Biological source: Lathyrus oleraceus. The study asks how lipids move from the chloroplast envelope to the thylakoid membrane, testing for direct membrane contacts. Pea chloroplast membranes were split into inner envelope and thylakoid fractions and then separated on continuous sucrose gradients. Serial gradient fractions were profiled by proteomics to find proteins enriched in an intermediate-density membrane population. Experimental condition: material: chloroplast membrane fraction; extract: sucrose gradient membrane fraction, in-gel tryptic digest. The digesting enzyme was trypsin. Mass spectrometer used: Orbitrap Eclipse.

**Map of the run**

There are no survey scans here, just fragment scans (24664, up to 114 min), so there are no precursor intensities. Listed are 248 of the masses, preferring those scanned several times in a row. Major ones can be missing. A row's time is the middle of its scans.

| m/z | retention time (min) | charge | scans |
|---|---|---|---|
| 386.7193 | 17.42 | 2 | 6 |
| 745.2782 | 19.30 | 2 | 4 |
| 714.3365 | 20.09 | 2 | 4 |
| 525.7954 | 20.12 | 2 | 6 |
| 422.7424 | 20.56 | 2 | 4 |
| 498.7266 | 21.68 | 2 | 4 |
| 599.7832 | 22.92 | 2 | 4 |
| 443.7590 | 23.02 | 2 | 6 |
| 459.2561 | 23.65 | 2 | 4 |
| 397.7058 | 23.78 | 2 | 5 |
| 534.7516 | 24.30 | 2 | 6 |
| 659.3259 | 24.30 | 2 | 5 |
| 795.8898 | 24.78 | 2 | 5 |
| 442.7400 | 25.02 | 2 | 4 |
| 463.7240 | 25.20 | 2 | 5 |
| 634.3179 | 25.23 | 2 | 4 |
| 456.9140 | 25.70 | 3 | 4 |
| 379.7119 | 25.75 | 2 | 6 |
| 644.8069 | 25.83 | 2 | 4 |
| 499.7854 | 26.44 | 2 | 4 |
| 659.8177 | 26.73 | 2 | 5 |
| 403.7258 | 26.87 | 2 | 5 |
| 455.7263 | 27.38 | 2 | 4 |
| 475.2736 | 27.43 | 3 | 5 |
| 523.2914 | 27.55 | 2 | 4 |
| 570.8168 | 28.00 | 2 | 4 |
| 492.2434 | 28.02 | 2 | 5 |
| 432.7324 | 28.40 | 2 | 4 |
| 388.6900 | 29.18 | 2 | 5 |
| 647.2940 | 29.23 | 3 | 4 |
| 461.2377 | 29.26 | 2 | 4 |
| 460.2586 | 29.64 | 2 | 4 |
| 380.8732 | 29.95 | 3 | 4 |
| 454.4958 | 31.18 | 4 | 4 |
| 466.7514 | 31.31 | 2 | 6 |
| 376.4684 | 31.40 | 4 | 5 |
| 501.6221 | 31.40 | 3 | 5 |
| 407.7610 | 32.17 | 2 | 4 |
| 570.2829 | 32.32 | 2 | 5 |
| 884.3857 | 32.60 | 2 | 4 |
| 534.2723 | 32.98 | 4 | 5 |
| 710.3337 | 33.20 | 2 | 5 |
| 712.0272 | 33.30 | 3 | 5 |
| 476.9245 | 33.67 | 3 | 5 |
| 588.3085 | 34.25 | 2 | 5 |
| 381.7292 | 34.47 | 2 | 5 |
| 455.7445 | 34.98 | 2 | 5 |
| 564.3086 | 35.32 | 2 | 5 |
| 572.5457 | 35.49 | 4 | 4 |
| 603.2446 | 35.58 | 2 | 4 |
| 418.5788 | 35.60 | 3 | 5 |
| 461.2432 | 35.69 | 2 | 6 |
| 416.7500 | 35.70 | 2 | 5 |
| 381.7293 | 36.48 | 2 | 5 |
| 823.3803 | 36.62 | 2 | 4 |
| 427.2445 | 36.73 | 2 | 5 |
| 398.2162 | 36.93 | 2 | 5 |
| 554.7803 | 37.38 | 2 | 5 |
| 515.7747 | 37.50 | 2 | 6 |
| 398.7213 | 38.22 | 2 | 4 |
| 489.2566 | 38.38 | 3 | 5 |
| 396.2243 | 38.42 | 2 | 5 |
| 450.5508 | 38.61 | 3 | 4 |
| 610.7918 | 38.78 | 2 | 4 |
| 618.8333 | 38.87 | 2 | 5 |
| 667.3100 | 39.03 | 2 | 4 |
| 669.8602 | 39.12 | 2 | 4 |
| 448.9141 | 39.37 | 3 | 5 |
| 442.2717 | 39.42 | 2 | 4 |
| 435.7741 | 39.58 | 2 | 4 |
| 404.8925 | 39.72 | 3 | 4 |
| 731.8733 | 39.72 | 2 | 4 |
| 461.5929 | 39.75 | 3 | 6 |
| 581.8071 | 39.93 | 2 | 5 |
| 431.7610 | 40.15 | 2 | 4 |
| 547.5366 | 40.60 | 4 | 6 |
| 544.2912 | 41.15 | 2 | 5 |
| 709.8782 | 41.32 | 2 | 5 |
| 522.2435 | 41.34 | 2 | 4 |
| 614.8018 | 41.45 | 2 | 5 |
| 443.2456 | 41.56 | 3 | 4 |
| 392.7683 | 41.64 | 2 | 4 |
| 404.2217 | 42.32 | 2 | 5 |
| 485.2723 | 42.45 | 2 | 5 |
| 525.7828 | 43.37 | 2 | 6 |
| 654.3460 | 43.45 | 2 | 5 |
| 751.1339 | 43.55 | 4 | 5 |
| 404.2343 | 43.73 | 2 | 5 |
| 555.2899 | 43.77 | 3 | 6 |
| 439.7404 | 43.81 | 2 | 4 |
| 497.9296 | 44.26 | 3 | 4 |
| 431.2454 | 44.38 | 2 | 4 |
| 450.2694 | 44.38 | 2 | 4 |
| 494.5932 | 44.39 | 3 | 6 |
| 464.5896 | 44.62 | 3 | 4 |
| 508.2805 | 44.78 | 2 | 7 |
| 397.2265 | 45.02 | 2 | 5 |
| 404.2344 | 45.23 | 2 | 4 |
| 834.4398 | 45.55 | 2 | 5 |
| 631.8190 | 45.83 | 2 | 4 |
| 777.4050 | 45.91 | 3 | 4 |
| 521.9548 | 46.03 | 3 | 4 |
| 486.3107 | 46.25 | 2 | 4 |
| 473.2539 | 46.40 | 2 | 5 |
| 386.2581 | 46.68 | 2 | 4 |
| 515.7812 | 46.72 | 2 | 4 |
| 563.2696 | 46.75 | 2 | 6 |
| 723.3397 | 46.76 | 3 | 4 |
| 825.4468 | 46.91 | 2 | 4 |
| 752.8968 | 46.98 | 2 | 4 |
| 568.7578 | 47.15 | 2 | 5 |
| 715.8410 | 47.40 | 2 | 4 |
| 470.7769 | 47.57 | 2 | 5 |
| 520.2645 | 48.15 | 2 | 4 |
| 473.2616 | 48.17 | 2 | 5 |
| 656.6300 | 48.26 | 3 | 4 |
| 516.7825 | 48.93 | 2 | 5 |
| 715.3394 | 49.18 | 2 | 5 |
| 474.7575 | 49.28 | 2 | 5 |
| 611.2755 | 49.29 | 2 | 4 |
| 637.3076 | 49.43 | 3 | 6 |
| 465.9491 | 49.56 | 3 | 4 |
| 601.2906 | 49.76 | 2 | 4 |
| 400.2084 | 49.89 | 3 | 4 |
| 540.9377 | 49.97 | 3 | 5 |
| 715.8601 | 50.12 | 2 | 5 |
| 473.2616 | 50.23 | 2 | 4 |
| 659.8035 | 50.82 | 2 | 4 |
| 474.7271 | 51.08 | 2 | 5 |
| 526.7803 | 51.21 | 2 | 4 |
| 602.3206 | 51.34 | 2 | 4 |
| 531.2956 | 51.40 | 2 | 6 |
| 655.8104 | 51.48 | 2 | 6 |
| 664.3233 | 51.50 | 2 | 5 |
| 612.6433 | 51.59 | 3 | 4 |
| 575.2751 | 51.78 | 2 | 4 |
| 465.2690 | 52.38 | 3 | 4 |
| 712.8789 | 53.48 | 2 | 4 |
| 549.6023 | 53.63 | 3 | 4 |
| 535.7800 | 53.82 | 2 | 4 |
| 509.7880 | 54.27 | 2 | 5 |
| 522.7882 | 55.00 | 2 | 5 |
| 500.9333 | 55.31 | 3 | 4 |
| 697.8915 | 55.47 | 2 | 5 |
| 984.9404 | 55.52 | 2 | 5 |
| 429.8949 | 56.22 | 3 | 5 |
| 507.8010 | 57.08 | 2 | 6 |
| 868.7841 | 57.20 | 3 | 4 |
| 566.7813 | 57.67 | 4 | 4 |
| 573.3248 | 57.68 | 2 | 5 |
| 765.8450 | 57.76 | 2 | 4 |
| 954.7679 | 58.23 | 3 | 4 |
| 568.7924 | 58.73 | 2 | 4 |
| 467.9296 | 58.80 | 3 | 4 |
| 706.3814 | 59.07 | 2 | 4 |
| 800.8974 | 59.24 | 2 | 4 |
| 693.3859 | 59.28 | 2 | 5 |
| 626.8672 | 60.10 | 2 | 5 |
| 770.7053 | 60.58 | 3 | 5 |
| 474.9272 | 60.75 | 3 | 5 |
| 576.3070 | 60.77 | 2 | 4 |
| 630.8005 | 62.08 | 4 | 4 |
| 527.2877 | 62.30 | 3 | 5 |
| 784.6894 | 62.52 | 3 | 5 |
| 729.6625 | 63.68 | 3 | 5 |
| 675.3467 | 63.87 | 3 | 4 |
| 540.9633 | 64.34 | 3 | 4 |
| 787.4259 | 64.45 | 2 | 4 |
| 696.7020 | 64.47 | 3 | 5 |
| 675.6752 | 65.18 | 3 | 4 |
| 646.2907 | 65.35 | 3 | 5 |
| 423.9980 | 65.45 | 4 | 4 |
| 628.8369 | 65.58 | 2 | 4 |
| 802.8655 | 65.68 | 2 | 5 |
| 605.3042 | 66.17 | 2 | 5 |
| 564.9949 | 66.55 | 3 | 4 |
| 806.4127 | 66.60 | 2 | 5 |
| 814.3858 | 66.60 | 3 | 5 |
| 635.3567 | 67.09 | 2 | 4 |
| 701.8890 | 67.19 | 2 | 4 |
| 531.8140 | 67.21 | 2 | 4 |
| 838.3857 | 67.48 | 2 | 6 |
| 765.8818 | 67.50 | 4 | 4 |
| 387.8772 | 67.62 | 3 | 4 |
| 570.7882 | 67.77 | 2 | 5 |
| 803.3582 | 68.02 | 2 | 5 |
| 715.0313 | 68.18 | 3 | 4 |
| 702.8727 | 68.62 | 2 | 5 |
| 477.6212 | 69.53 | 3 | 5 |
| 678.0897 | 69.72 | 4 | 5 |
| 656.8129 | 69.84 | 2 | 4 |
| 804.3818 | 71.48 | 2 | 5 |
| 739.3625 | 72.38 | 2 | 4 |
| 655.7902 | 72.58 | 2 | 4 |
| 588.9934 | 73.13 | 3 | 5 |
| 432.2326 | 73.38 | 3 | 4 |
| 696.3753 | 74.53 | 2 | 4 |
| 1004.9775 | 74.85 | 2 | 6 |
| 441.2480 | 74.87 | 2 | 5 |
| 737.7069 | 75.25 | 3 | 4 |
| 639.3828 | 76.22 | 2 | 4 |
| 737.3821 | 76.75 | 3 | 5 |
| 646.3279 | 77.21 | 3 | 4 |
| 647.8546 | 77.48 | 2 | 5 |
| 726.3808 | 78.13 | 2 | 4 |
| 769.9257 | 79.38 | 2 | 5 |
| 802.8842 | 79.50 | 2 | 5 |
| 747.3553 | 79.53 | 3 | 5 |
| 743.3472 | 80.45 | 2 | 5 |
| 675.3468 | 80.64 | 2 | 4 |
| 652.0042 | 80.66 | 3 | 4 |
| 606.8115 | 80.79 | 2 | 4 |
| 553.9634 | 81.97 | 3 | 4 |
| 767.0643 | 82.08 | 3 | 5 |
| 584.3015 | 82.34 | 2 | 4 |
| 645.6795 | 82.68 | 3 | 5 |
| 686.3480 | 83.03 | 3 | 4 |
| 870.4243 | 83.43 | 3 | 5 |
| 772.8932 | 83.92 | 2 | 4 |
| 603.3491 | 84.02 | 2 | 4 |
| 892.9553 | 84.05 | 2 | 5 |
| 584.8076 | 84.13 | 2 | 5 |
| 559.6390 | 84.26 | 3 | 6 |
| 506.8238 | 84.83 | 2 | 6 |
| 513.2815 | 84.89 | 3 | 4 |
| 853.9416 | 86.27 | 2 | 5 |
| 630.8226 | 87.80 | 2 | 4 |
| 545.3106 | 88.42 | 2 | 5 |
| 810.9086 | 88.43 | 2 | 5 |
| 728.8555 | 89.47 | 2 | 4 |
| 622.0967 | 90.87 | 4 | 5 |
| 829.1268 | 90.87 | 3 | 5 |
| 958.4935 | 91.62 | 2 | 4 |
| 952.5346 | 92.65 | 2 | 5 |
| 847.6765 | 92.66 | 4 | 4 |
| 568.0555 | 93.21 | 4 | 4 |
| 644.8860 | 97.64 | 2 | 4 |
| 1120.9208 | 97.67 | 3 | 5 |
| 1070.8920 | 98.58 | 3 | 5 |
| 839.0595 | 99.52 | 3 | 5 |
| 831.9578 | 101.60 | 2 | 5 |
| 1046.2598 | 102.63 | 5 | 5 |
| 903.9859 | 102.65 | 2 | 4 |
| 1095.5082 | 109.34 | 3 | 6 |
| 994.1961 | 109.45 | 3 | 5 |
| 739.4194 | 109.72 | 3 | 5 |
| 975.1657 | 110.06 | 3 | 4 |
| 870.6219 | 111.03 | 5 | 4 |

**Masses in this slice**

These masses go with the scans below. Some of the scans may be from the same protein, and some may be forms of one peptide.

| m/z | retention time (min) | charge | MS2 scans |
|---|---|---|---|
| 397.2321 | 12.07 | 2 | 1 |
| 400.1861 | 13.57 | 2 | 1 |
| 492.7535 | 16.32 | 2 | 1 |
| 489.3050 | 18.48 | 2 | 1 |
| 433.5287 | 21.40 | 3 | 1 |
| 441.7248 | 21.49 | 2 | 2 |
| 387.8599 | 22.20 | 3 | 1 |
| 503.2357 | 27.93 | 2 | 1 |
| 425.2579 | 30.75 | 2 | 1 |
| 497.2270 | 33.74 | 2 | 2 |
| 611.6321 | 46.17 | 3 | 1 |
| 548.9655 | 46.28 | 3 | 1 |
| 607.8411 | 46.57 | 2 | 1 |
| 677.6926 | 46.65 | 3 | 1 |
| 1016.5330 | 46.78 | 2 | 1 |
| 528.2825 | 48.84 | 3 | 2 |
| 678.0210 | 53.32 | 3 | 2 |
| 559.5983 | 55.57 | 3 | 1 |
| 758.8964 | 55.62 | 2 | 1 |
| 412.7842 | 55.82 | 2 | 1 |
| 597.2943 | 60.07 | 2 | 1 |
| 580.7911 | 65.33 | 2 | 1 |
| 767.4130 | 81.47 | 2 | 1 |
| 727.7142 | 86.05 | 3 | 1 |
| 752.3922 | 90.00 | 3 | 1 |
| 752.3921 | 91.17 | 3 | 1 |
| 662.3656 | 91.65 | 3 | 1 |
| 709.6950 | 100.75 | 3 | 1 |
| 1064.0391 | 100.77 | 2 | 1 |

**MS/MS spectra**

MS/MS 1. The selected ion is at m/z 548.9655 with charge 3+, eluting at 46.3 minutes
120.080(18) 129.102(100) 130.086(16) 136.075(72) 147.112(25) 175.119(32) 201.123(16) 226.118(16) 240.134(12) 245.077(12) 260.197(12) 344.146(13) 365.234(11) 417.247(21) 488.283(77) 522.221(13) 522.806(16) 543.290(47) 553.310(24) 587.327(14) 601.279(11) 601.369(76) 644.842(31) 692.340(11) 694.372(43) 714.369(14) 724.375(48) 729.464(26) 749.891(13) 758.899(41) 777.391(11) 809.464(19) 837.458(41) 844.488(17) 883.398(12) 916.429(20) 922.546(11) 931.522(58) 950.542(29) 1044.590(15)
Best hit: KEVDEISDKLALER
Estimated probability: 99%
Labelled peaks:
175.119 y1
417.247 y3
488.283 y4
601.369 y5
729.464 y6
365.234 y6 2+
844.488 y7
931.522 y8
522.806 y9 2+
587.327 y10 2+
644.842 y11 2+
694.372 y12 2+
758.899 y13 2+
601.279 b5
714.369 b6
916.429 b8
749.891 y13-H2O 2+
240.134 b2-H2O
543.290 prec-NH3 3+
201.123 IS internal
245.077 DE internal
344.146 EVD internal

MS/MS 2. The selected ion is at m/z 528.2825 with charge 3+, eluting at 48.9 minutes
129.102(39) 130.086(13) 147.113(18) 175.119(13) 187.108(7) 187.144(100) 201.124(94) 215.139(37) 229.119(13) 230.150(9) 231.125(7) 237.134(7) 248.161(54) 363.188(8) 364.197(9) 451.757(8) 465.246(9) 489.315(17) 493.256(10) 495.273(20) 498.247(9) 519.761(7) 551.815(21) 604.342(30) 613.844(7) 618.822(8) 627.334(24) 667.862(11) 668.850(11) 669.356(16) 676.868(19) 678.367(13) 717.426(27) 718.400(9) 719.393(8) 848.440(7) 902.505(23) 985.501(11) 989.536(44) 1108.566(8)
Best hit: DLELKHEEILDTK
Estimated probability: 90%
Labelled peaks:
147.113 y1
248.161 y2
363.188 y3
718.400 y6
229.119 b2
129.102 y1-H2O
130.086 y1-NH3
230.150 y2-H2O
604.342 y10-H2O 2+
669.356 y11-NH3 2+
201.124 a2

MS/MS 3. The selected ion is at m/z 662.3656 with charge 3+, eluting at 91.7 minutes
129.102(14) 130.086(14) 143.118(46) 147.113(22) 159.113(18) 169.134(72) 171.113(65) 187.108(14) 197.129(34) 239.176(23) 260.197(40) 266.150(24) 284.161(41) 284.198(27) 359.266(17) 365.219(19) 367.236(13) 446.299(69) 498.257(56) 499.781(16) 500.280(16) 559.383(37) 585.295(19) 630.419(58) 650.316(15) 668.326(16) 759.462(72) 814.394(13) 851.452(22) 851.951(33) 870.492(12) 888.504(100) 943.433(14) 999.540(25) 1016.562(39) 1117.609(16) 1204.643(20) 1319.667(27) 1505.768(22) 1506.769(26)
Best hit: VAIPVSVDSTQEEALSVLK
Estimated probability: 99%
Labelled peaks:
147.113 y1
260.197 y2
359.266 y3
446.299 y4
559.383 y5
630.419 y6
759.462 y7
888.504 y8
1016.562 y9
1117.609 y10
1204.643 y11
1319.667 y12
1505.768 y14
851.452 y16 2+
171.113 b2
284.198 b3
129.102 y1-H2O
130.086 y1-NH3
870.492 y8-H2O
999.540 y9-NH3
499.781 y9-H2O 2+
143.118 a2
159.113 VS-CO internal
169.134 PV-CO internal
187.108 VS internal
197.129 PV internal
266.150 PVS-H2O internal
284.161 PVS internal
498.257 PVSVD internal
500.280 y9-H2O 2+ iso1
851.951 y16 2+ iso1
1506.769 y14 iso1

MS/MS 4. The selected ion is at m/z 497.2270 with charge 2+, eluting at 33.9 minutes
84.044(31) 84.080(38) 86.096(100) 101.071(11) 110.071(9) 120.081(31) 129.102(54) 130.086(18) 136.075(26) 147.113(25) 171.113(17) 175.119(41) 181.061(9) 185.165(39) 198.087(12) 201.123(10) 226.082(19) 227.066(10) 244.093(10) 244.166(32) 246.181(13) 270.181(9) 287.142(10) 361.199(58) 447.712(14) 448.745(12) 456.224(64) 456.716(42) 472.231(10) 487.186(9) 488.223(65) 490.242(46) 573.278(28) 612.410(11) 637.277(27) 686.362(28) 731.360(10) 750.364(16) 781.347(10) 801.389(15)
Best hit: QDLM[Oxidation]EWR
Estimated probability: 99%
Labelled peaks:
175.119 y1
361.199 y2
490.242 y3
637.277 y4
750.364 y5
244.093 b2
472.231 y3-H2O
573.278 y4-CH4SO
686.362 y5-CH4SO
801.389 y6-CH4SO
226.082 b2-H2O
227.066 b2-NH3
487.186 b4-NH3
101.071 a1
488.223 prec-H2O 2+
84.044 imm E-H2O
86.096 imm L/I

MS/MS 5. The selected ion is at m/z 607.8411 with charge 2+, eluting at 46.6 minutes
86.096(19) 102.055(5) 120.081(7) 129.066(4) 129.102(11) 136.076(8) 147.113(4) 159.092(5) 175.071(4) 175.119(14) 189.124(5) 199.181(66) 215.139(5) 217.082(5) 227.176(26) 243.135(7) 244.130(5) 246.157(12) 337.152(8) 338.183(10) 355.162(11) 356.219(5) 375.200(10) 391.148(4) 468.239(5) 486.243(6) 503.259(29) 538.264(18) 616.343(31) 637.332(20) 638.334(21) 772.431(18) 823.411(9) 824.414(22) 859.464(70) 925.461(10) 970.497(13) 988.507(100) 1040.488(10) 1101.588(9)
Best hit: LLEEISQINR
Estimated probability: 75%
Labelled peaks:
175.119 y1
859.464 y7
988.507 y8
1101.588 y9
227.176 b2
356.219 b3
970.497 y8-H2O
486.243 y8-NH3 2+
199.181 a2
215.139 LE-CO internal
243.135 LE internal
86.096 imm L/I
102.055 imm E
Likely also present: SSDTWVAEYR (2+, m/z 607.28): b2 175.071, y2 338.183, b4 391.148, y4 538.264, y5 637.332, y6 823.411

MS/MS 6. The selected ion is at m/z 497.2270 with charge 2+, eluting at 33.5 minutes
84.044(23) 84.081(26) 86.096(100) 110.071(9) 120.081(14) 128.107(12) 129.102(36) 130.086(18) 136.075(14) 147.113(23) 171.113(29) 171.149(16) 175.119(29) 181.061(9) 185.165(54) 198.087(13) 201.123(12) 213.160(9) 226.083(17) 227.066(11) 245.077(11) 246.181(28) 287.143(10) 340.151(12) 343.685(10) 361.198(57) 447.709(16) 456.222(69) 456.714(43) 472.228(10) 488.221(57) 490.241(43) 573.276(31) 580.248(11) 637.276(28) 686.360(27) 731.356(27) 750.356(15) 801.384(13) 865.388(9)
The same precursor as scan 4 and at about the same time. The peaks in common include that scan's y1, y2, y3, y4 and y5.
Best hit: QDLM[Oxidation]EWR
Estimated probability: 99%
Labelled peaks:
175.119 y1
361.198 y2
490.241 y3
637.276 y4
750.356 y5
865.388 y6
472.228 y3-H2O
573.276 y4-CH4SO
686.360 y5-CH4SO
801.384 y6-CH4SO
226.083 b2-H2O
227.066 b2-NH3
340.151 b3-NH3
488.221 prec-H2O 2+
84.044 imm E-H2O
86.096 imm L/I

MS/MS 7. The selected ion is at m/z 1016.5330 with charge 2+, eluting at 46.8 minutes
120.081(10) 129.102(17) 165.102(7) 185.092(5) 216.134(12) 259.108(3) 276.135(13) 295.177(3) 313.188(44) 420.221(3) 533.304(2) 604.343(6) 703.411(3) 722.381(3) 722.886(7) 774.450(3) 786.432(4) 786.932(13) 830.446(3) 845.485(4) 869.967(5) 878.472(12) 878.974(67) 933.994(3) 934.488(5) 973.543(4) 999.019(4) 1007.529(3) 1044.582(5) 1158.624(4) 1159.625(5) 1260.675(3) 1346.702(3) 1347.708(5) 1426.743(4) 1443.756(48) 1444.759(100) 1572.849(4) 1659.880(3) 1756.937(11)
Best hit: FQPSKPSTNAQAAVALTSGR isolated at M+1
Estimated probability: 75%
Also possible: FQPSKPSTN[Deamidated]AQAAVALTSGR, probability 25%
Labelled peaks (first sequence):
420.221 y4
533.304 y5
604.343 y6
703.411 y7
774.450 y8
845.485 y9
973.543 y10
1044.582 y11
1158.624 y12
1346.702 y14
1443.756 y15
722.381 y15 2+
786.432 y16 2+
878.472 y18 2+
276.135 b2
933.994 y19-NH3 2+
259.108 b2-NH3
1007.529 prec-NH3 2+
295.177 PSK-H2O internal
313.188 PSK internal
120.081 imm F
722.886 y15 2+ iso1
786.932 y16 2+ iso1
878.974 y18 2+ iso1
934.488 y19-NH3 2+ iso1
1159.625 y12 iso1
1347.708 y14 iso1
1444.759 y15 iso1

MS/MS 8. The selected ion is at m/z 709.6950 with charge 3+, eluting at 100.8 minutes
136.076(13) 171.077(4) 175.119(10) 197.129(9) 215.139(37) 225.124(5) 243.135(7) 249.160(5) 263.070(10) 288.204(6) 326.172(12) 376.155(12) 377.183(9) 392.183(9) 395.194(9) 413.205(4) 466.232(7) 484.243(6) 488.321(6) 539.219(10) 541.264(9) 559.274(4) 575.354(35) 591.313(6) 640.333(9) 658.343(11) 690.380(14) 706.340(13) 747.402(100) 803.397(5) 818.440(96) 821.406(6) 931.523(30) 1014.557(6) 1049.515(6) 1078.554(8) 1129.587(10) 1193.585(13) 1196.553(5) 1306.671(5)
Best hit: EITSAGVYLDM[Oxidation]LAGDSSILR
Estimated probability: 99%
Labelled peaks:
175.119 y1
288.204 y2
488.321 y4
575.354 y5
690.380 y6
747.402 y7
818.440 y8
931.523 y9
1078.554 y10
1193.585 y11
1306.671 y12
243.135 b2
559.274 b6
658.343 b7
821.406 b8
1049.515 b10
1196.553 b11
1014.557 y10-CH4SO
1129.587 y11-CH4SO
225.124 b2-H2O
326.172 b3-H2O
413.205 b4-H2O
484.243 b5-H2O
541.264 b6-H2O
640.333 b7-H2O
803.397 b8-H2O
215.139 a2
263.070 DM[Oxidation] internal
376.155 LDM[Oxidation] internal
392.183 YLD internal
539.219 YLDM[Oxidation] internal
136.076 imm Y

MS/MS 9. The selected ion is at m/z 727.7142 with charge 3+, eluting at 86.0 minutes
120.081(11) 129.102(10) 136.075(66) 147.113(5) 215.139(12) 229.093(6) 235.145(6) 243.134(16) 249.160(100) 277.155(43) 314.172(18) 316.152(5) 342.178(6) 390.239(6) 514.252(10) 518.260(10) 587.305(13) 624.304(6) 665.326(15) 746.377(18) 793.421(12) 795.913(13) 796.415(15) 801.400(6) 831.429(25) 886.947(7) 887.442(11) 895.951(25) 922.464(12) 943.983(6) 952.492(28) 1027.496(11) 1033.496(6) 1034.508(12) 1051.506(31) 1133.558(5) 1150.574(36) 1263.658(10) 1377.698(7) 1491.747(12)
Best hit: LYLEAVNNLVEEKFNQEK isolated at M+1
Estimated probability: 99%
Labelled peaks:
147.113 y1
518.260 y4
665.326 y5
793.421 y6
922.464 y7
1051.506 y8
1150.574 y9
1263.658 y10
1377.698 y11
1491.747 y12
746.377 y12 2+
795.913 y13 2+
831.429 y14 2+
895.951 y15 2+
952.492 y16 2+
277.155 b2
390.239 b3
129.102 y1-H2O
1033.496 y8-H2O
1133.558 y9-NH3
886.947 y15-H2O 2+
887.442 y15-NH3 2+
943.983 b16-H2O 2+
249.160 a2
215.139 LE-CO internal
229.093 NN internal
243.134 LE internal
314.172 LEA internal
342.178 NNL internal
120.081 imm F
136.075 imm Y
796.415 y13 2+ iso1
1034.508 y8-H2O iso1

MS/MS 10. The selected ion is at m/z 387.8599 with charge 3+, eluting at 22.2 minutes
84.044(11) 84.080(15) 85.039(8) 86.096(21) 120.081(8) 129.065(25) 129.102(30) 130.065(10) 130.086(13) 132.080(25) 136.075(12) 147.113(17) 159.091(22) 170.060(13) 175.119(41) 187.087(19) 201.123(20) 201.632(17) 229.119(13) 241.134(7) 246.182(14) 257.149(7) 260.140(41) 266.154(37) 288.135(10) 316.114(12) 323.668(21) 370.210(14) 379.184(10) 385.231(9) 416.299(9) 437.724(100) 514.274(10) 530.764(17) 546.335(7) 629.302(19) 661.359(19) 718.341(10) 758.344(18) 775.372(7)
Best hit: TWVEDEARR
Estimated probability: 99%
Labelled peaks:
175.119 y1
201.632 y3 2+
266.154 y4 2+
323.668 y5 2+
775.372 y6
437.724 y7 2+
530.764 y8 2+
288.135 b2
385.231 y3-NH3
514.274 y4-NH3
257.149 y4-H2O 2+
629.302 y5-NH3
758.344 y6-NH3
379.184 y6-H2O 2+
260.140 a2
201.123 VE-CO internal
229.119 VE internal
316.114 DEA internal
84.044 imm E-H2O
159.091 imm W

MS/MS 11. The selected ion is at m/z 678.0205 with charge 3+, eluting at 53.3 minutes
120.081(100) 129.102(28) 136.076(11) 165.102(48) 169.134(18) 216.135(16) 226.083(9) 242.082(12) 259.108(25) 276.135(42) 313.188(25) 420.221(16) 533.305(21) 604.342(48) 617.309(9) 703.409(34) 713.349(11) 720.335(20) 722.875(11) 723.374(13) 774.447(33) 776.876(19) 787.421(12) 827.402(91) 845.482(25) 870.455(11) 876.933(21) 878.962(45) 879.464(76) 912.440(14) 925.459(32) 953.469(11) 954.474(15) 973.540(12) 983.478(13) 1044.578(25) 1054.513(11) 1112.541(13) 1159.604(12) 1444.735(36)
Best hit: FQPSKPSTN[Deamidated]AQAAVALTSGR
Estimated probability: 98%
Labelled peaks:
420.221 y4
533.305 y5
604.342 y6
703.409 y7
774.447 y8
845.482 y9
973.540 y10
1044.578 y11
1159.604 y12
1444.735 y15
722.875 y15 2+
878.962 y18 2+
276.135 b2
870.455 y18-NH3 2+
259.108 b2-NH3
216.135 SK internal
313.188 PSK internal
120.081 imm F
723.374 y15 2+ iso1
879.464 y18 2+ iso1

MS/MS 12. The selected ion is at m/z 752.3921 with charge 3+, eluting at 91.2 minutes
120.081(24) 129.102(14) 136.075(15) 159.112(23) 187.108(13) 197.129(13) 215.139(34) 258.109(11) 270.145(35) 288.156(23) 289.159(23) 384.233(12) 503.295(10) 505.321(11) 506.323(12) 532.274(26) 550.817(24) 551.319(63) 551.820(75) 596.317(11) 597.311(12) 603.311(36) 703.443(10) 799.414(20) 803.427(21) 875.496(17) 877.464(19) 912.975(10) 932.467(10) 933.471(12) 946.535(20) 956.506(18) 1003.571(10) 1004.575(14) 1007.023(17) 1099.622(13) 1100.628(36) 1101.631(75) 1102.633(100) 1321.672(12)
Relative to scan 8, the neutral mass is about 128.09 Da heavier. Shifted by that mass: scan 8's y5 to 703.443 (y6 here), y7 to 875.496 (y8 here), y8 to 946.535 (y9 here), y11 to 1321.672 (y12 here).
Best hit: EITSAGVYLDM[Oxidation]LAGDSSILRK
Estimated probability: 90%
Labelled peaks:
703.443 y6
875.496 y8
946.535 y9
1321.672 y12
799.414 y14 2+
877.464 y16 2+
912.975 y17 2+
956.506 y18 2+
1007.023 y19 2+
129.102 y1-H2O
215.139 a2
270.145 SSI-H2O internal
288.156 SSI internal
136.075 imm Y

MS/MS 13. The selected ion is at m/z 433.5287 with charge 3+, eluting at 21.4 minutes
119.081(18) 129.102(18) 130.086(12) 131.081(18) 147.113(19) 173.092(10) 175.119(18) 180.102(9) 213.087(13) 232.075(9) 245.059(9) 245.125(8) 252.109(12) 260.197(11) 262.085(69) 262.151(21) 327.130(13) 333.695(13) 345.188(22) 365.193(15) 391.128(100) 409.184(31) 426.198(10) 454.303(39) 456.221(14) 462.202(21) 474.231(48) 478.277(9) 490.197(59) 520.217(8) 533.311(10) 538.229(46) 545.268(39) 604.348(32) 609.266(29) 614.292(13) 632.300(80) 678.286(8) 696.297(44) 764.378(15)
Best hit: M[Oxidation]NEVISAEM[Oxidation]SR
Estimated probability: 99%
Labelled peaks:
175.119 y1
262.151 y2
409.184 y3
538.229 y4
609.266 y5
696.297 y6
262.085 b2
391.128 b3
490.197 b4
245.125 y2-NH3
345.188 y3-CH4SO
474.231 y4-CH4SO
520.217 y4-H2O
545.268 y5-CH4SO
632.300 y6-CH4SO
678.286 y6-H2O
245.059 b2-NH3
327.130 b3-CH4SO
426.198 b4-CH4SO
462.202 a4

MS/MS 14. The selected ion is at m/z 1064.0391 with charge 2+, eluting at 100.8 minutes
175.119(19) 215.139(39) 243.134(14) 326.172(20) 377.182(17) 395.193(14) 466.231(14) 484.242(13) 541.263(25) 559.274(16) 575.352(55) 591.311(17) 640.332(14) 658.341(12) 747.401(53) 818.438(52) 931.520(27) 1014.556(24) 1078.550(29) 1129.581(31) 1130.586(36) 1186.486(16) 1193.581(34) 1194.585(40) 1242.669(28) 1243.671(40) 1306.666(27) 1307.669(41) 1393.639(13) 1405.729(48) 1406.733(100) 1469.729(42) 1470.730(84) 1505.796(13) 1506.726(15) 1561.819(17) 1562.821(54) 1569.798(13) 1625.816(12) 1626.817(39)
The same neutral mass as scan 8, at another charge and at about the same time. Shared peaks include that scan's y1, y5, y7, y8, y9, y10, y11 and y12.
Best hit: EITSAGVYLDM[Oxidation]LAGDSSILR
Estimated probability: 99%
Labelled peaks:
175.119 y1
575.352 y5
747.401 y7
818.438 y8
931.520 y9
1078.550 y10
1193.581 y11
1306.666 y12
1469.729 y13
1625.816 y15
243.134 b2
559.274 b6
658.341 b7
1014.556 y10-CH4SO
1129.581 y11-CH4SO
1242.669 y12-CH4SO
1405.729 y13-CH4SO
1561.819 y15-CH4SO
326.172 b3-H2O
484.242 b5-H2O
541.263 b6-H2O
640.332 b7-H2O
215.139 a2
1130.586 y11-CH4SO iso1
1194.585 y11 iso1
1243.671 y12-CH4SO iso1
1307.669 y12 iso1

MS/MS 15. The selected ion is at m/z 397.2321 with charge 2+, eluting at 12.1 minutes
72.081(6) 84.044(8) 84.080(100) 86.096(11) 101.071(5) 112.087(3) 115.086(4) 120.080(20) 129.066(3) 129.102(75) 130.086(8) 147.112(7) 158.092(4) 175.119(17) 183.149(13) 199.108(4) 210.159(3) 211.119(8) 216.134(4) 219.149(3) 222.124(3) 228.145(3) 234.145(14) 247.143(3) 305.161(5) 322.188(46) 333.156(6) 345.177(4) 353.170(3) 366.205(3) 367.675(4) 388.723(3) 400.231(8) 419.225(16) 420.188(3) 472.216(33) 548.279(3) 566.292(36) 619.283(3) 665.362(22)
Best hit: KVFGQSK
Estimated probability: 99%
Labelled peaks:
147.112 y1
234.145 y2
419.225 y4
566.292 y5
665.362 y6
129.102 y1-H2O
130.086 y1-NH3
216.134 y2-H2O
345.177 y3-NH3
548.279 y5-H2O
210.159 b2-H2O
333.156 FGQ internal
420.188 FGQS internal
72.081 imm V
84.044 imm Q-NH3
84.080 imm K-NH3
101.071 imm Q
120.080 imm F

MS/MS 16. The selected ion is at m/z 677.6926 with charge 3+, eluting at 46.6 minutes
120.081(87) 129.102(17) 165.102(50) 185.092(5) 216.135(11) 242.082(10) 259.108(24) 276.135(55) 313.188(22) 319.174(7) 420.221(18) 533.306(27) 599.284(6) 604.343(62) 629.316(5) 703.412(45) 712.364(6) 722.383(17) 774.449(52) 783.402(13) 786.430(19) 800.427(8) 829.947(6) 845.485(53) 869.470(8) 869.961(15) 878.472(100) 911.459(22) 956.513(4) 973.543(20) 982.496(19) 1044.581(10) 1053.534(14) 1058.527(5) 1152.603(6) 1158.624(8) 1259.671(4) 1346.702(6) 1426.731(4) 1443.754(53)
Relative to scan 11, this peptide measures about 0.98 Da lighter. The peaks in common include scan 11's y4, y5, y6, y7, y8, y9, y10 and y11. Moved by the same mass, divided by the ion's charge: that scan's y12 to 1158.624, y15 to 1443.754, y15 2+ to 722.383, y18 2+ to 878.472.
Best hit: FQPSKPSTNAQAAVALTSGR
Estimated probability: 99%
Labelled peaks:
319.174 y3
420.221 y4
533.306 y5
604.343 y6
703.412 y7
774.449 y8
845.485 y9
973.543 y10
1044.581 y11
1158.624 y12
1259.671 y13
1346.702 y14
1443.754 y15
722.383 y15 2+
786.430 y16 2+
829.947 y17 2+
878.472 y18 2+
276.135 b2
1058.527 b10
629.316 b12 2+
956.513 y10-NH3
1426.731 y15-NH3
869.470 y18-H2O 2+
869.961 y18-NH3 2+
259.108 b2-NH3
185.092 PS internal
216.135 SK internal
313.188 PSK internal
120.081 imm F

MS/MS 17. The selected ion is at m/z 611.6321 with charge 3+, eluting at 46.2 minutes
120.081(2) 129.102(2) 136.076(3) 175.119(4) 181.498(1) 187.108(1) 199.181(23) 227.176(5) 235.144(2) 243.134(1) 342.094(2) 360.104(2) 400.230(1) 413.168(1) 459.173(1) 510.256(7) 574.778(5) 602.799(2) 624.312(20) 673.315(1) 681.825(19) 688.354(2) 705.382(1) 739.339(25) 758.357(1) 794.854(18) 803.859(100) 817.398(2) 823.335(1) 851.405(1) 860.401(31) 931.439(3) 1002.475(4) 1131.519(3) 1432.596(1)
Best hit: IIEDDVEANELC[Carbamidomethyl]TRR
Estimated probability: 99%
Labelled peaks:
175.119 y1
705.382 y5
510.256 y8 2+
574.778 y9 2+
624.312 y10 2+
681.825 y11 2+
739.339 y12 2+
803.859 y13 2+
860.401 y14 2+
227.176 b2
688.354 y5-NH3
817.398 y6-NH3
931.439 y7-NH3
1002.475 y8-NH3
1131.519 y9-NH3
673.315 y11-NH3 2+
794.854 y13-H2O 2+
851.405 y14-H2O 2+
199.181 a2
243.134 IE internal
342.094 EDD-H2O internal
360.104 EDD internal
459.173 EDDV internal

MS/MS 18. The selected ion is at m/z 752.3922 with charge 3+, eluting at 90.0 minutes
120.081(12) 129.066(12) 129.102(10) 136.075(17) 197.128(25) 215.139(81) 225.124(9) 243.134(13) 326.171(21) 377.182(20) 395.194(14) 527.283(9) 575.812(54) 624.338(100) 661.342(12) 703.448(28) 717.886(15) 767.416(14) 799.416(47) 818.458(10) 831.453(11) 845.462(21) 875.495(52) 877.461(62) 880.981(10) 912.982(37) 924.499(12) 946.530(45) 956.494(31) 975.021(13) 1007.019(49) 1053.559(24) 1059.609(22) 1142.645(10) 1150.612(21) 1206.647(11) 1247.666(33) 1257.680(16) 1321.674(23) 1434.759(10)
The same precursor as scan 12. Shared peaks include that scan's y8, y9, y12, y14 2+, y16 2+, y17 2+, y18 2+ and y19 2+.
Best hit: EITSAGVYLDM[Oxidation]LAGDSSILRK
Estimated probability: 99%
Labelled peaks:
703.448 y6
875.495 y8
946.530 y9
1059.609 y10
1206.647 y11
1321.674 y12
661.342 y12 2+
1434.759 y13
717.886 y13 2+
799.416 y14 2+
877.461 y16 2+
912.982 y17 2+
956.494 y18 2+
1007.019 y19 2+
243.134 b2
129.102 y1-H2O
1142.645 y11-CH4SO
1257.680 y12-CH4SO
767.416 y14-CH4SO 2+
845.462 y16-CH4SO 2+
880.981 y17-CH4SO 2+
924.499 y18-CH4SO 2+
975.021 y19-CH4SO 2+
225.124 b2-H2O
326.171 b3-H2O
215.139 a2
129.066 AG internal
136.075 imm Y

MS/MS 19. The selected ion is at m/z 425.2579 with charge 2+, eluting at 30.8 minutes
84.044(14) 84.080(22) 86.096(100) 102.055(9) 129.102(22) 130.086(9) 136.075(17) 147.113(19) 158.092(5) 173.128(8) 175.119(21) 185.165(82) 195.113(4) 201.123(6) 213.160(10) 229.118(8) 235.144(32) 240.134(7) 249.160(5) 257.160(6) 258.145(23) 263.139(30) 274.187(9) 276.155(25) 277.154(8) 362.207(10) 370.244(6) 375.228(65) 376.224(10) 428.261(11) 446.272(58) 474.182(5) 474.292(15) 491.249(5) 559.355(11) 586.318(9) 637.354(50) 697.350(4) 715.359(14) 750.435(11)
Best hit: VIYVVEK
Estimated probability: 99%
Labelled peaks:
147.113 y1
276.155 y2
474.292 y4
637.354 y5
750.435 y6
213.160 b2
376.224 b3
129.102 y1-H2O
130.086 y1-NH3
258.145 y2-H2O
185.165 a2
201.123 VE-CO internal
229.118 VE internal
235.144 YV-CO internal
249.160 IY-CO internal
263.139 YV internal
277.154 IY internal
362.207 YVV internal
491.249 YVVE internal
84.044 imm E-H2O
84.080 imm K-NH3
86.096 imm L/I
102.055 imm E
136.075 imm Y
Likely also present: KLQTDELATVR (3+, m/z 425.24): y1 175.119, y2 274.187, b3 370.244, y4 446.272, y5 559.355, b5 586.318, b6 715.359

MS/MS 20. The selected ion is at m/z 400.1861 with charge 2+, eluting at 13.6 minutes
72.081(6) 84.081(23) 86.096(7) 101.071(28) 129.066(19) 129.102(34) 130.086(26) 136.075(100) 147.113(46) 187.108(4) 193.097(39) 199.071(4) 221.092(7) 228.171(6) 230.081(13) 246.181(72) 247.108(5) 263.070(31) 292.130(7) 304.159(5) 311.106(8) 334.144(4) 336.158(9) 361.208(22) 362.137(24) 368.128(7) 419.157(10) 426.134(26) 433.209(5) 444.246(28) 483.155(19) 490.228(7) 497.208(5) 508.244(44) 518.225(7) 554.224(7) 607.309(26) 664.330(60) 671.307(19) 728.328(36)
Best hit: AGYM[Oxidation]DVK
Estimated probability: 99%
Labelled peaks:
147.113 y1
246.181 y2
361.208 y3
508.244 y4
671.307 y5
336.158 y5 2+
728.328 y6
129.066 b2
292.130 b3
129.102 y1-H2O
130.086 y1-NH3
228.171 y2-H2O
444.246 y4-CH4SO
607.309 y5-CH4SO
304.159 y5-CH4SO 2+
664.330 y6-CH4SO
101.071 a2
193.097 GY-CO internal
221.092 GY internal
263.070 M[Oxidation]D internal
311.106 YM[Oxidation] internal
362.137 M[Oxidation]DV internal
368.128 GYM[Oxidation] internal
426.134 YM[Oxidation]D internal
483.155 GYM[Oxidation]D internal
72.081 imm V
84.081 imm K-NH3
136.075 imm Y

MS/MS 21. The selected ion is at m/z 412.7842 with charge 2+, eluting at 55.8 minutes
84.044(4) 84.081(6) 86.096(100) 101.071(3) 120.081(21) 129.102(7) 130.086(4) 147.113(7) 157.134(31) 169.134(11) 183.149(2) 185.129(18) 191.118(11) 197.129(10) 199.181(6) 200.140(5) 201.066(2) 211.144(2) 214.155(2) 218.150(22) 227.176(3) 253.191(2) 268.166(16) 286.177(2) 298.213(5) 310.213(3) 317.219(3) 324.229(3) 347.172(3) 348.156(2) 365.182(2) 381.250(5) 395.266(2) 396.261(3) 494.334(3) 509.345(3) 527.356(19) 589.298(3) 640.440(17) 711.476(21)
Best hit: LALPLGIK
Estimated probability: 99%
Labelled peaks:
147.113 y1
317.219 y3
527.356 y5
640.440 y6
711.476 y7
185.129 b2
298.213 b3
395.266 b4
129.102 y1-H2O
130.086 y1-NH3
157.134 a2
183.149 LP-CO internal
211.144 LP internal
268.166 PLG internal
324.229 LPL internal
381.250 LPLG internal
84.081 imm K-NH3
86.096 imm L/I

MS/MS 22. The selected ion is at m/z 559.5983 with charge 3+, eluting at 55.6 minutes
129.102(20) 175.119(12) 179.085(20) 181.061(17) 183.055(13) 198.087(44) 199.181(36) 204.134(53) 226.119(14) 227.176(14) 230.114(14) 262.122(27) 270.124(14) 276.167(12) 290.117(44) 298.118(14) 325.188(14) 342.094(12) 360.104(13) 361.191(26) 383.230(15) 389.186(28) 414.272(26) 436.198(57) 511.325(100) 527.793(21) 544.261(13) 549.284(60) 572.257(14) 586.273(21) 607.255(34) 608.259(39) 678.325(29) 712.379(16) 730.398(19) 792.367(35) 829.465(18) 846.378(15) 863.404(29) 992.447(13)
Against scan 17, the neutral mass is about 156.10 Da lighter. Recurring here: scan 17's b2 and y1. Shifted by that mass: scan 17's y5 to 549.284 (y4 here).
Best hit: IIEDDVEANELC[Carbamidomethyl]TR
Estimated probability: 99%
Labelled peaks:
175.119 y1
276.167 y2
436.198 y3
549.284 y4
678.325 y5
792.367 y6
863.404 y7
992.447 y8
227.176 b2
586.273 b5
846.378 y7-NH3
199.181 a2
342.094 EDD-H2O internal
360.104 EDD internal

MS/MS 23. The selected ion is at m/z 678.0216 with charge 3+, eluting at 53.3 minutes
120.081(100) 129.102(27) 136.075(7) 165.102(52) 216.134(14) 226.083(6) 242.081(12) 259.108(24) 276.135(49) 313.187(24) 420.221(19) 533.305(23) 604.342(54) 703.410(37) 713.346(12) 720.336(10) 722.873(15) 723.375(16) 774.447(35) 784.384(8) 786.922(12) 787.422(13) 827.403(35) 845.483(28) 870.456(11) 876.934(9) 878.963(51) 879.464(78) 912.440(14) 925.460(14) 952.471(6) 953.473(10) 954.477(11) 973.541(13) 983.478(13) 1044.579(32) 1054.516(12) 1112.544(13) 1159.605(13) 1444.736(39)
The same precursor as scan 11 and at about the same time. The peaks in common include that scan's y8, y9, y10, y11, y12, y15, y15 2+ and y18 2+.
Best hit: FQPSKPSTN[Deamidated]AQAAVALTSGR
Estimated probability: 98%
Labelled peaks:
420.221 y4
533.305 y5
604.342 y6
703.410 y7
774.447 y8
845.483 y9
973.541 y10
1044.579 y11
1159.605 y12
1444.736 y15
722.873 y15 2+
786.922 y16 2+
878.963 y18 2+
276.135 b2
870.456 y18-NH3 2+
259.108 b2-NH3
216.134 SK internal
313.187 PSK internal
120.081 imm F
723.375 y15 2+ iso1
787.422 y16 2+ iso1
879.464 y18 2+ iso1

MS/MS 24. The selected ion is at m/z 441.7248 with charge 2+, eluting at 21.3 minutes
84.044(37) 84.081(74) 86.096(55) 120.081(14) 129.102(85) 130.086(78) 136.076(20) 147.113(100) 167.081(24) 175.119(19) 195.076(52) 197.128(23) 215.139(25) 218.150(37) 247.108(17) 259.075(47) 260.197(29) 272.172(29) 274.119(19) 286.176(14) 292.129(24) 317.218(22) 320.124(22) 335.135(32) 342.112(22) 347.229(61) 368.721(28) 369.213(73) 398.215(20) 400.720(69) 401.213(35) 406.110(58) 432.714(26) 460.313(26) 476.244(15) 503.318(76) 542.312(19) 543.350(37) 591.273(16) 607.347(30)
Best hit: QM[Oxidation]M[Oxidation]LSLK
Estimated probability: 99%
Labelled peaks:
147.113 y1
260.197 y2
347.229 y3
460.313 y4
607.347 y5
129.102 y1-H2O
130.086 y1-NH3
543.350 y5-CH4SO
259.075 b2-NH3
406.110 b3-NH3
84.044 imm Q-NH3
84.081 imm K-NH3
86.096 imm L/I

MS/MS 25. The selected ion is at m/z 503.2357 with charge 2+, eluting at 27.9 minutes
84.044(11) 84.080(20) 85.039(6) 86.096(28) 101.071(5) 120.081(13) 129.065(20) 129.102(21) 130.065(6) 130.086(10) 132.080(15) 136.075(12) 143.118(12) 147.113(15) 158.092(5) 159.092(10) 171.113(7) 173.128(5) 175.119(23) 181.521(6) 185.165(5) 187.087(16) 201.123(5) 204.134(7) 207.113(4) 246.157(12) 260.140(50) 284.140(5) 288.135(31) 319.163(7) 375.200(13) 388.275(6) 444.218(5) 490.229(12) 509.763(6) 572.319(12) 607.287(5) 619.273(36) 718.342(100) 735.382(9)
Relative to scan 10, this peptide measures about 156.10 Da lighter. Recurring here: that scan's b2 and y1. Moved by the same mass: that scan's y6 to 619.273 (y5 here).
Best hit: TWVEDEAR
Estimated probability: 99%
Labelled peaks:
175.119 y1
246.157 y2
375.200 y3
490.229 y4
619.273 y5
718.342 y6
288.135 b2
158.092 y1-NH3
260.140 a2
84.044 imm E-H2O
159.092 imm W

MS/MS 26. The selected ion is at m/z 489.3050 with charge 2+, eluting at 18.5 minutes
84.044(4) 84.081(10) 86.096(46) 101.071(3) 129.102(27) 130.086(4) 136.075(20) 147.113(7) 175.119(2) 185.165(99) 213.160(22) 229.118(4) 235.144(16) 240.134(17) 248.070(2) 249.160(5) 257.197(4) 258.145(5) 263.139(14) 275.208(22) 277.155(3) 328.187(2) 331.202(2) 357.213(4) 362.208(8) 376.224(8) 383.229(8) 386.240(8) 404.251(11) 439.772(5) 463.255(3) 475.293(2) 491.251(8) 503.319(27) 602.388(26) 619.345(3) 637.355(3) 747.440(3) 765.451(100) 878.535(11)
Relative to scan 19, this peptide measures about 128.09 Da heavier. Recurring here: scan 19's b2, b3 and y1. Shifted by that mass: scan 19's y2 to 404.251 (y3 here), y4 to 602.388 (y5 here), y5 to 765.451 (y6 here), y6 to 878.535 (y7 here).
Best hit: VIYVVEKK
Estimated probability: 99%
Labelled peaks:
147.113 y1
275.208 y2
404.251 y3
503.319 y4
602.388 y5
765.451 y6
383.229 y6 2+
878.535 y7
439.772 y7 2+
213.160 b2
376.224 b3
475.293 b4
129.102 y1-H2O
130.086 y1-NH3
257.197 y2-H2O
386.240 y3-H2O
747.440 y6-H2O
185.165 a2
229.118 VE internal
235.144 YV-CO internal
240.134 EK-H2O internal
249.160 IY-CO internal
258.145 EK internal
263.139 YV internal
277.155 IY internal
328.187 VVE internal
357.213 VEK internal
362.208 YVV internal
491.251 YVVE internal
84.044 imm E-H2O
84.081 imm K-NH3
86.096 imm L/I
136.075 imm Y

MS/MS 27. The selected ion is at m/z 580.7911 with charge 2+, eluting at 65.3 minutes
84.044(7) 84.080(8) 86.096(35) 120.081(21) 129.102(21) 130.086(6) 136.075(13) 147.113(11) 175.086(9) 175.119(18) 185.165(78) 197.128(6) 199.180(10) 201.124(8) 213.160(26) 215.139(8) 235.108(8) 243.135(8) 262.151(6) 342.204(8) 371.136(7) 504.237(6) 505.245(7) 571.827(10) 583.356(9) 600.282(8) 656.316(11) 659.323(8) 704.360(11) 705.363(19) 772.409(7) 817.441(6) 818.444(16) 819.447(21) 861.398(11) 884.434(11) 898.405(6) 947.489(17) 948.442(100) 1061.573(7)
Best hit: LVSGGFYFDR
Estimated probability: 90%
Labelled peaks:
175.119 y1
600.282 y4
861.398 y7
213.160 b2
185.165 a2
86.096 imm L/I
120.081 imm F
136.075 imm Y

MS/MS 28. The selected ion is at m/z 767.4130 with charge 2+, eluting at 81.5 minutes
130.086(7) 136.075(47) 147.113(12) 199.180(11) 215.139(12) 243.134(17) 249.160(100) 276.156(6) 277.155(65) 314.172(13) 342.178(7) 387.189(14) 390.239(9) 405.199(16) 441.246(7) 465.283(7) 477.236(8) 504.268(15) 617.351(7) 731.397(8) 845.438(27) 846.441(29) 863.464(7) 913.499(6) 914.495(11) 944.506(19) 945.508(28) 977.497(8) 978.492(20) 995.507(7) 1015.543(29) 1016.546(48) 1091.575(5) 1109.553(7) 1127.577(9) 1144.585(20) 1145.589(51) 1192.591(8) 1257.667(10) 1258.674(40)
Best hit: LYLEAVNNLVEEK
Estimated probability: 99%
Labelled peaks:
147.113 y1
276.156 y2
405.199 y3
504.268 y4
617.351 y5
731.397 y6
845.438 y7
944.506 y8
1015.543 y9
1144.585 y10
1257.667 y11
277.155 b2
390.239 b3
1258.674 b11
130.086 y1-NH3
387.189 y3-H2O
249.160 a2
215.139 LE-CO internal
243.134 LE internal
314.172 LEA internal
342.178 NNL internal
441.246 VNNL internal
477.236 YLEA internal
136.075 imm Y
846.441 y7 iso1

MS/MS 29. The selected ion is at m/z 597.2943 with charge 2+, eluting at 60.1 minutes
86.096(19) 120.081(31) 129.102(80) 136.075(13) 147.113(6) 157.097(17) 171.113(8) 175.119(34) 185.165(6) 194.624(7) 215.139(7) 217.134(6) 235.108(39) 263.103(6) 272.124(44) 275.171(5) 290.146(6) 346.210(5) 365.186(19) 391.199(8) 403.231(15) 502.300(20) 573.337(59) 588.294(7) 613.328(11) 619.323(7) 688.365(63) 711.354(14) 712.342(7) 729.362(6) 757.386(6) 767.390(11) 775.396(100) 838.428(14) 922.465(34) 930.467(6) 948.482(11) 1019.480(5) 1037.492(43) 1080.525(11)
Best hit: not identified

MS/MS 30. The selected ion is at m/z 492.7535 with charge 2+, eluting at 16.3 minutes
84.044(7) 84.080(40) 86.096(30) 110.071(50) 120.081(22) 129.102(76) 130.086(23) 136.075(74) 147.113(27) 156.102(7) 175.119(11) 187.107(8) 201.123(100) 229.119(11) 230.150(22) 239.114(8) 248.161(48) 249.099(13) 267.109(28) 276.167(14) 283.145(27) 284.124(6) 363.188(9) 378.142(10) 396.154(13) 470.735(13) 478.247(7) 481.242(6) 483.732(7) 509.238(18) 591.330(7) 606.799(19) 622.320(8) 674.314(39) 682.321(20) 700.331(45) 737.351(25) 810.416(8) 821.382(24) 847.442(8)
Against scan 2, the neutral mass is about 598.33 Da lighter. Recurring here: that scan's y1, y2 and y3.
Best hit: HEEILDTK
Estimated probability: 99%
Labelled peaks:
147.113 y1
248.161 y2
363.188 y3
847.442 y7
267.109 b2
396.154 b3
509.238 b4
622.320 b5
737.351 b6
129.102 y1-H2O
130.086 y1-NH3
230.150 y2-H2O
249.099 b2-H2O
378.142 b3-H2O
239.114 a2
481.242 a4
84.044 imm E-H2O
84.080 imm K-NH3
86.096 imm L/I
110.071 imm H

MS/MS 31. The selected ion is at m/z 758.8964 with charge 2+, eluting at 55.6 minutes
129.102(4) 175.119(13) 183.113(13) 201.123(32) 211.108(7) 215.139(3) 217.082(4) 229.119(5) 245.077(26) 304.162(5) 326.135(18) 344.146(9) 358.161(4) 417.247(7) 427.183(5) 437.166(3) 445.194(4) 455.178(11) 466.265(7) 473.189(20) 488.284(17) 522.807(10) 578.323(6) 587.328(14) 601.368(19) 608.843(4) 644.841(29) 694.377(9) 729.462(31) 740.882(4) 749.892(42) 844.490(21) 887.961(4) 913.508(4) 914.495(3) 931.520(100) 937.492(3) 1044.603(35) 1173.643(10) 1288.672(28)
Compared with scan 1, this peptide measures about 128.10 Da lighter. Recurring here: that scan's y5, y6, y7, y8, y9 2+, y10 2+, y11 2+ and y12 2+. Moved by the same mass: scan 1's b5 to 473.189 (b4 here).
Best hit: EVDEISDKLALER
Estimated probability: 99%
Labelled peaks:
175.119 y1
304.162 y2
417.247 y3
488.284 y4
601.368 y5
729.462 y6
844.490 y7
931.520 y8
466.265 y8 2+
1044.603 y9
522.807 y9 2+
1173.643 y10
587.328 y10 2+
1288.672 y11
644.841 y11 2+
694.377 y12 2+
229.119 b2
344.146 b3
473.189 b4
913.508 y8-H2O
914.495 y8-NH3
578.323 y10-H2O 2+
211.108 b2-H2O
326.135 b3-H2O
455.178 b4-H2O
201.123 a2
445.194 a4
749.892 prec-H2O 2+
217.082 DE-CO internal
245.077 DE internal
358.161 DEI internal

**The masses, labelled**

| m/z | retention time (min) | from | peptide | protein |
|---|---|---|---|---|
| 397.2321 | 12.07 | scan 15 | KVFGQSK | SLH domain-containing protein (A0A9D4YFH8) |
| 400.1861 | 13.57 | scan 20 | AGYM[Oxidation]DVK | SLH domain-containing protein (A0A9D4YFH8) |
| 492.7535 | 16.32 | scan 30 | HEEILDTK | SLH domain-containing protein (A0A9D4YFH8) |
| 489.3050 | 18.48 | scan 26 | VIYVVEKK | SLH domain-containing protein (A0A9D4YFH8) |
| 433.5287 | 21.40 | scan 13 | M[Oxidation]NEVISAEM[Oxidation]SR | SLH domain-containing protein (A0A9D4YFH8) |
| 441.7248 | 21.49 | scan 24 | QM[Oxidation]M[Oxidation]LSLK | SLH domain-containing protein (A0A9D4YFH8) |
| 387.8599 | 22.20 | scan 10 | TWVEDEARR | SLH domain-containing protein (A0A9D4YFH8) |
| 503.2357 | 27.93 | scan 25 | TWVEDEAR | SLH domain-containing protein (A0A9D4YFH8) |
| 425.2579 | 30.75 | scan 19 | VIYVVEK | SLH domain-containing protein (A0A9D4YFH8) |
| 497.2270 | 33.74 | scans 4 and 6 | QDLM[Oxidation]EWR | SLH domain-containing protein (A0A9D4YFH8) |
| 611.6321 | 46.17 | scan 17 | IIEDDVEANELC[Carbamidomethyl]TRR | SLH domain-containing protein (A0A9D4YFH8) |
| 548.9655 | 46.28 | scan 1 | KEVDEISDKLALER | SLH domain-containing protein (A0A9D4YFH8) |
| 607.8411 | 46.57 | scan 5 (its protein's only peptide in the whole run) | LLEEISQINR (uncertain) | Uncharacterized protein (A0A9D5BLZ1), if the peptide is right (rests on one peptide) |
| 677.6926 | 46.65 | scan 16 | FQPSKPSTNAQAAVALTSGR | SLH domain-containing protein (A0A9D4YFH8) |
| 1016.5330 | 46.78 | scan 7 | FQPSKPSTNAQAAVALTSGR isolated at M+1 (uncertain) | SLH domain-containing protein (A0A9D4YFH8) |
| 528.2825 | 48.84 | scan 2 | DLELKHEEILDTK | SLH domain-containing protein (A0A9D4YFH8) |
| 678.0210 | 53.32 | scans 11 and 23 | FQPSKPSTN[Deamidated]AQAAVALTSGR | SLH domain-containing protein (A0A9D4YFH8) |
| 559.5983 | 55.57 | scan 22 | IIEDDVEANELC[Carbamidomethyl]TR | SLH domain-containing protein (A0A9D4YFH8) |
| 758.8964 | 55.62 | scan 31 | EVDEISDKLALER | SLH domain-containing protein (A0A9D4YFH8) |
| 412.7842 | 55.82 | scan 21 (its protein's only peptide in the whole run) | LALPLGIK | Uncharacterized protein (A0A9D4WXF8) (rests on one peptide) |
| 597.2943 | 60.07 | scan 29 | unlabelled | - |
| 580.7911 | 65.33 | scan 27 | LVSGGFYFDR | Dehydrogenase/reductase SDR family member 12 (A0A9D5BI89) |
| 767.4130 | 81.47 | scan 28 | LYLEAVNNLVEEK | SLH domain-containing protein (A0A9D4YFH8) |
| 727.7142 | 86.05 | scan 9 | LYLEAVNNLVEEKFNQEK isolated at M+1 | SLH domain-containing protein (A0A9D4YFH8) |
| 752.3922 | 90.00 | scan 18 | EITSAGVYLDM[Oxidation]LAGDSSILRK | SLH domain-containing protein (A0A9D4YFH8) |
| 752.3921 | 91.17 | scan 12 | EITSAGVYLDM[Oxidation]LAGDSSILRK | SLH domain-containing protein (A0A9D4YFH8) |
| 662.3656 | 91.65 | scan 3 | VAIPVSVDSTQEEALSVLK | SLH domain-containing protein (A0A9D4YFH8) |
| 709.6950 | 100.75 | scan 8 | EITSAGVYLDM[Oxidation]LAGDSSILR | SLH domain-containing protein (A0A9D4YFH8) |
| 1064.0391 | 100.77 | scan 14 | EITSAGVYLDM[Oxidation]LAGDSSILR | SLH domain-containing protein (A0A9D4YFH8) |

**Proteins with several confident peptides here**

- Scans 1, 2, 3, 4, 6, 7, 8, 9, 10, 11, 12, 13, 14, 15, 16, 17, 18, 19, 20, 22, 23, 24, 25, 26, 28, 30 and 31: 21 peptides of SLH domain-containing protein (KIW84_022914, A0A9D4YFH8). These scans cover residues 139-157, 161-175, 264-270, 290-323, 325-355, 401-418, 435-463, 471-483 and 498-506 of its 527 residues.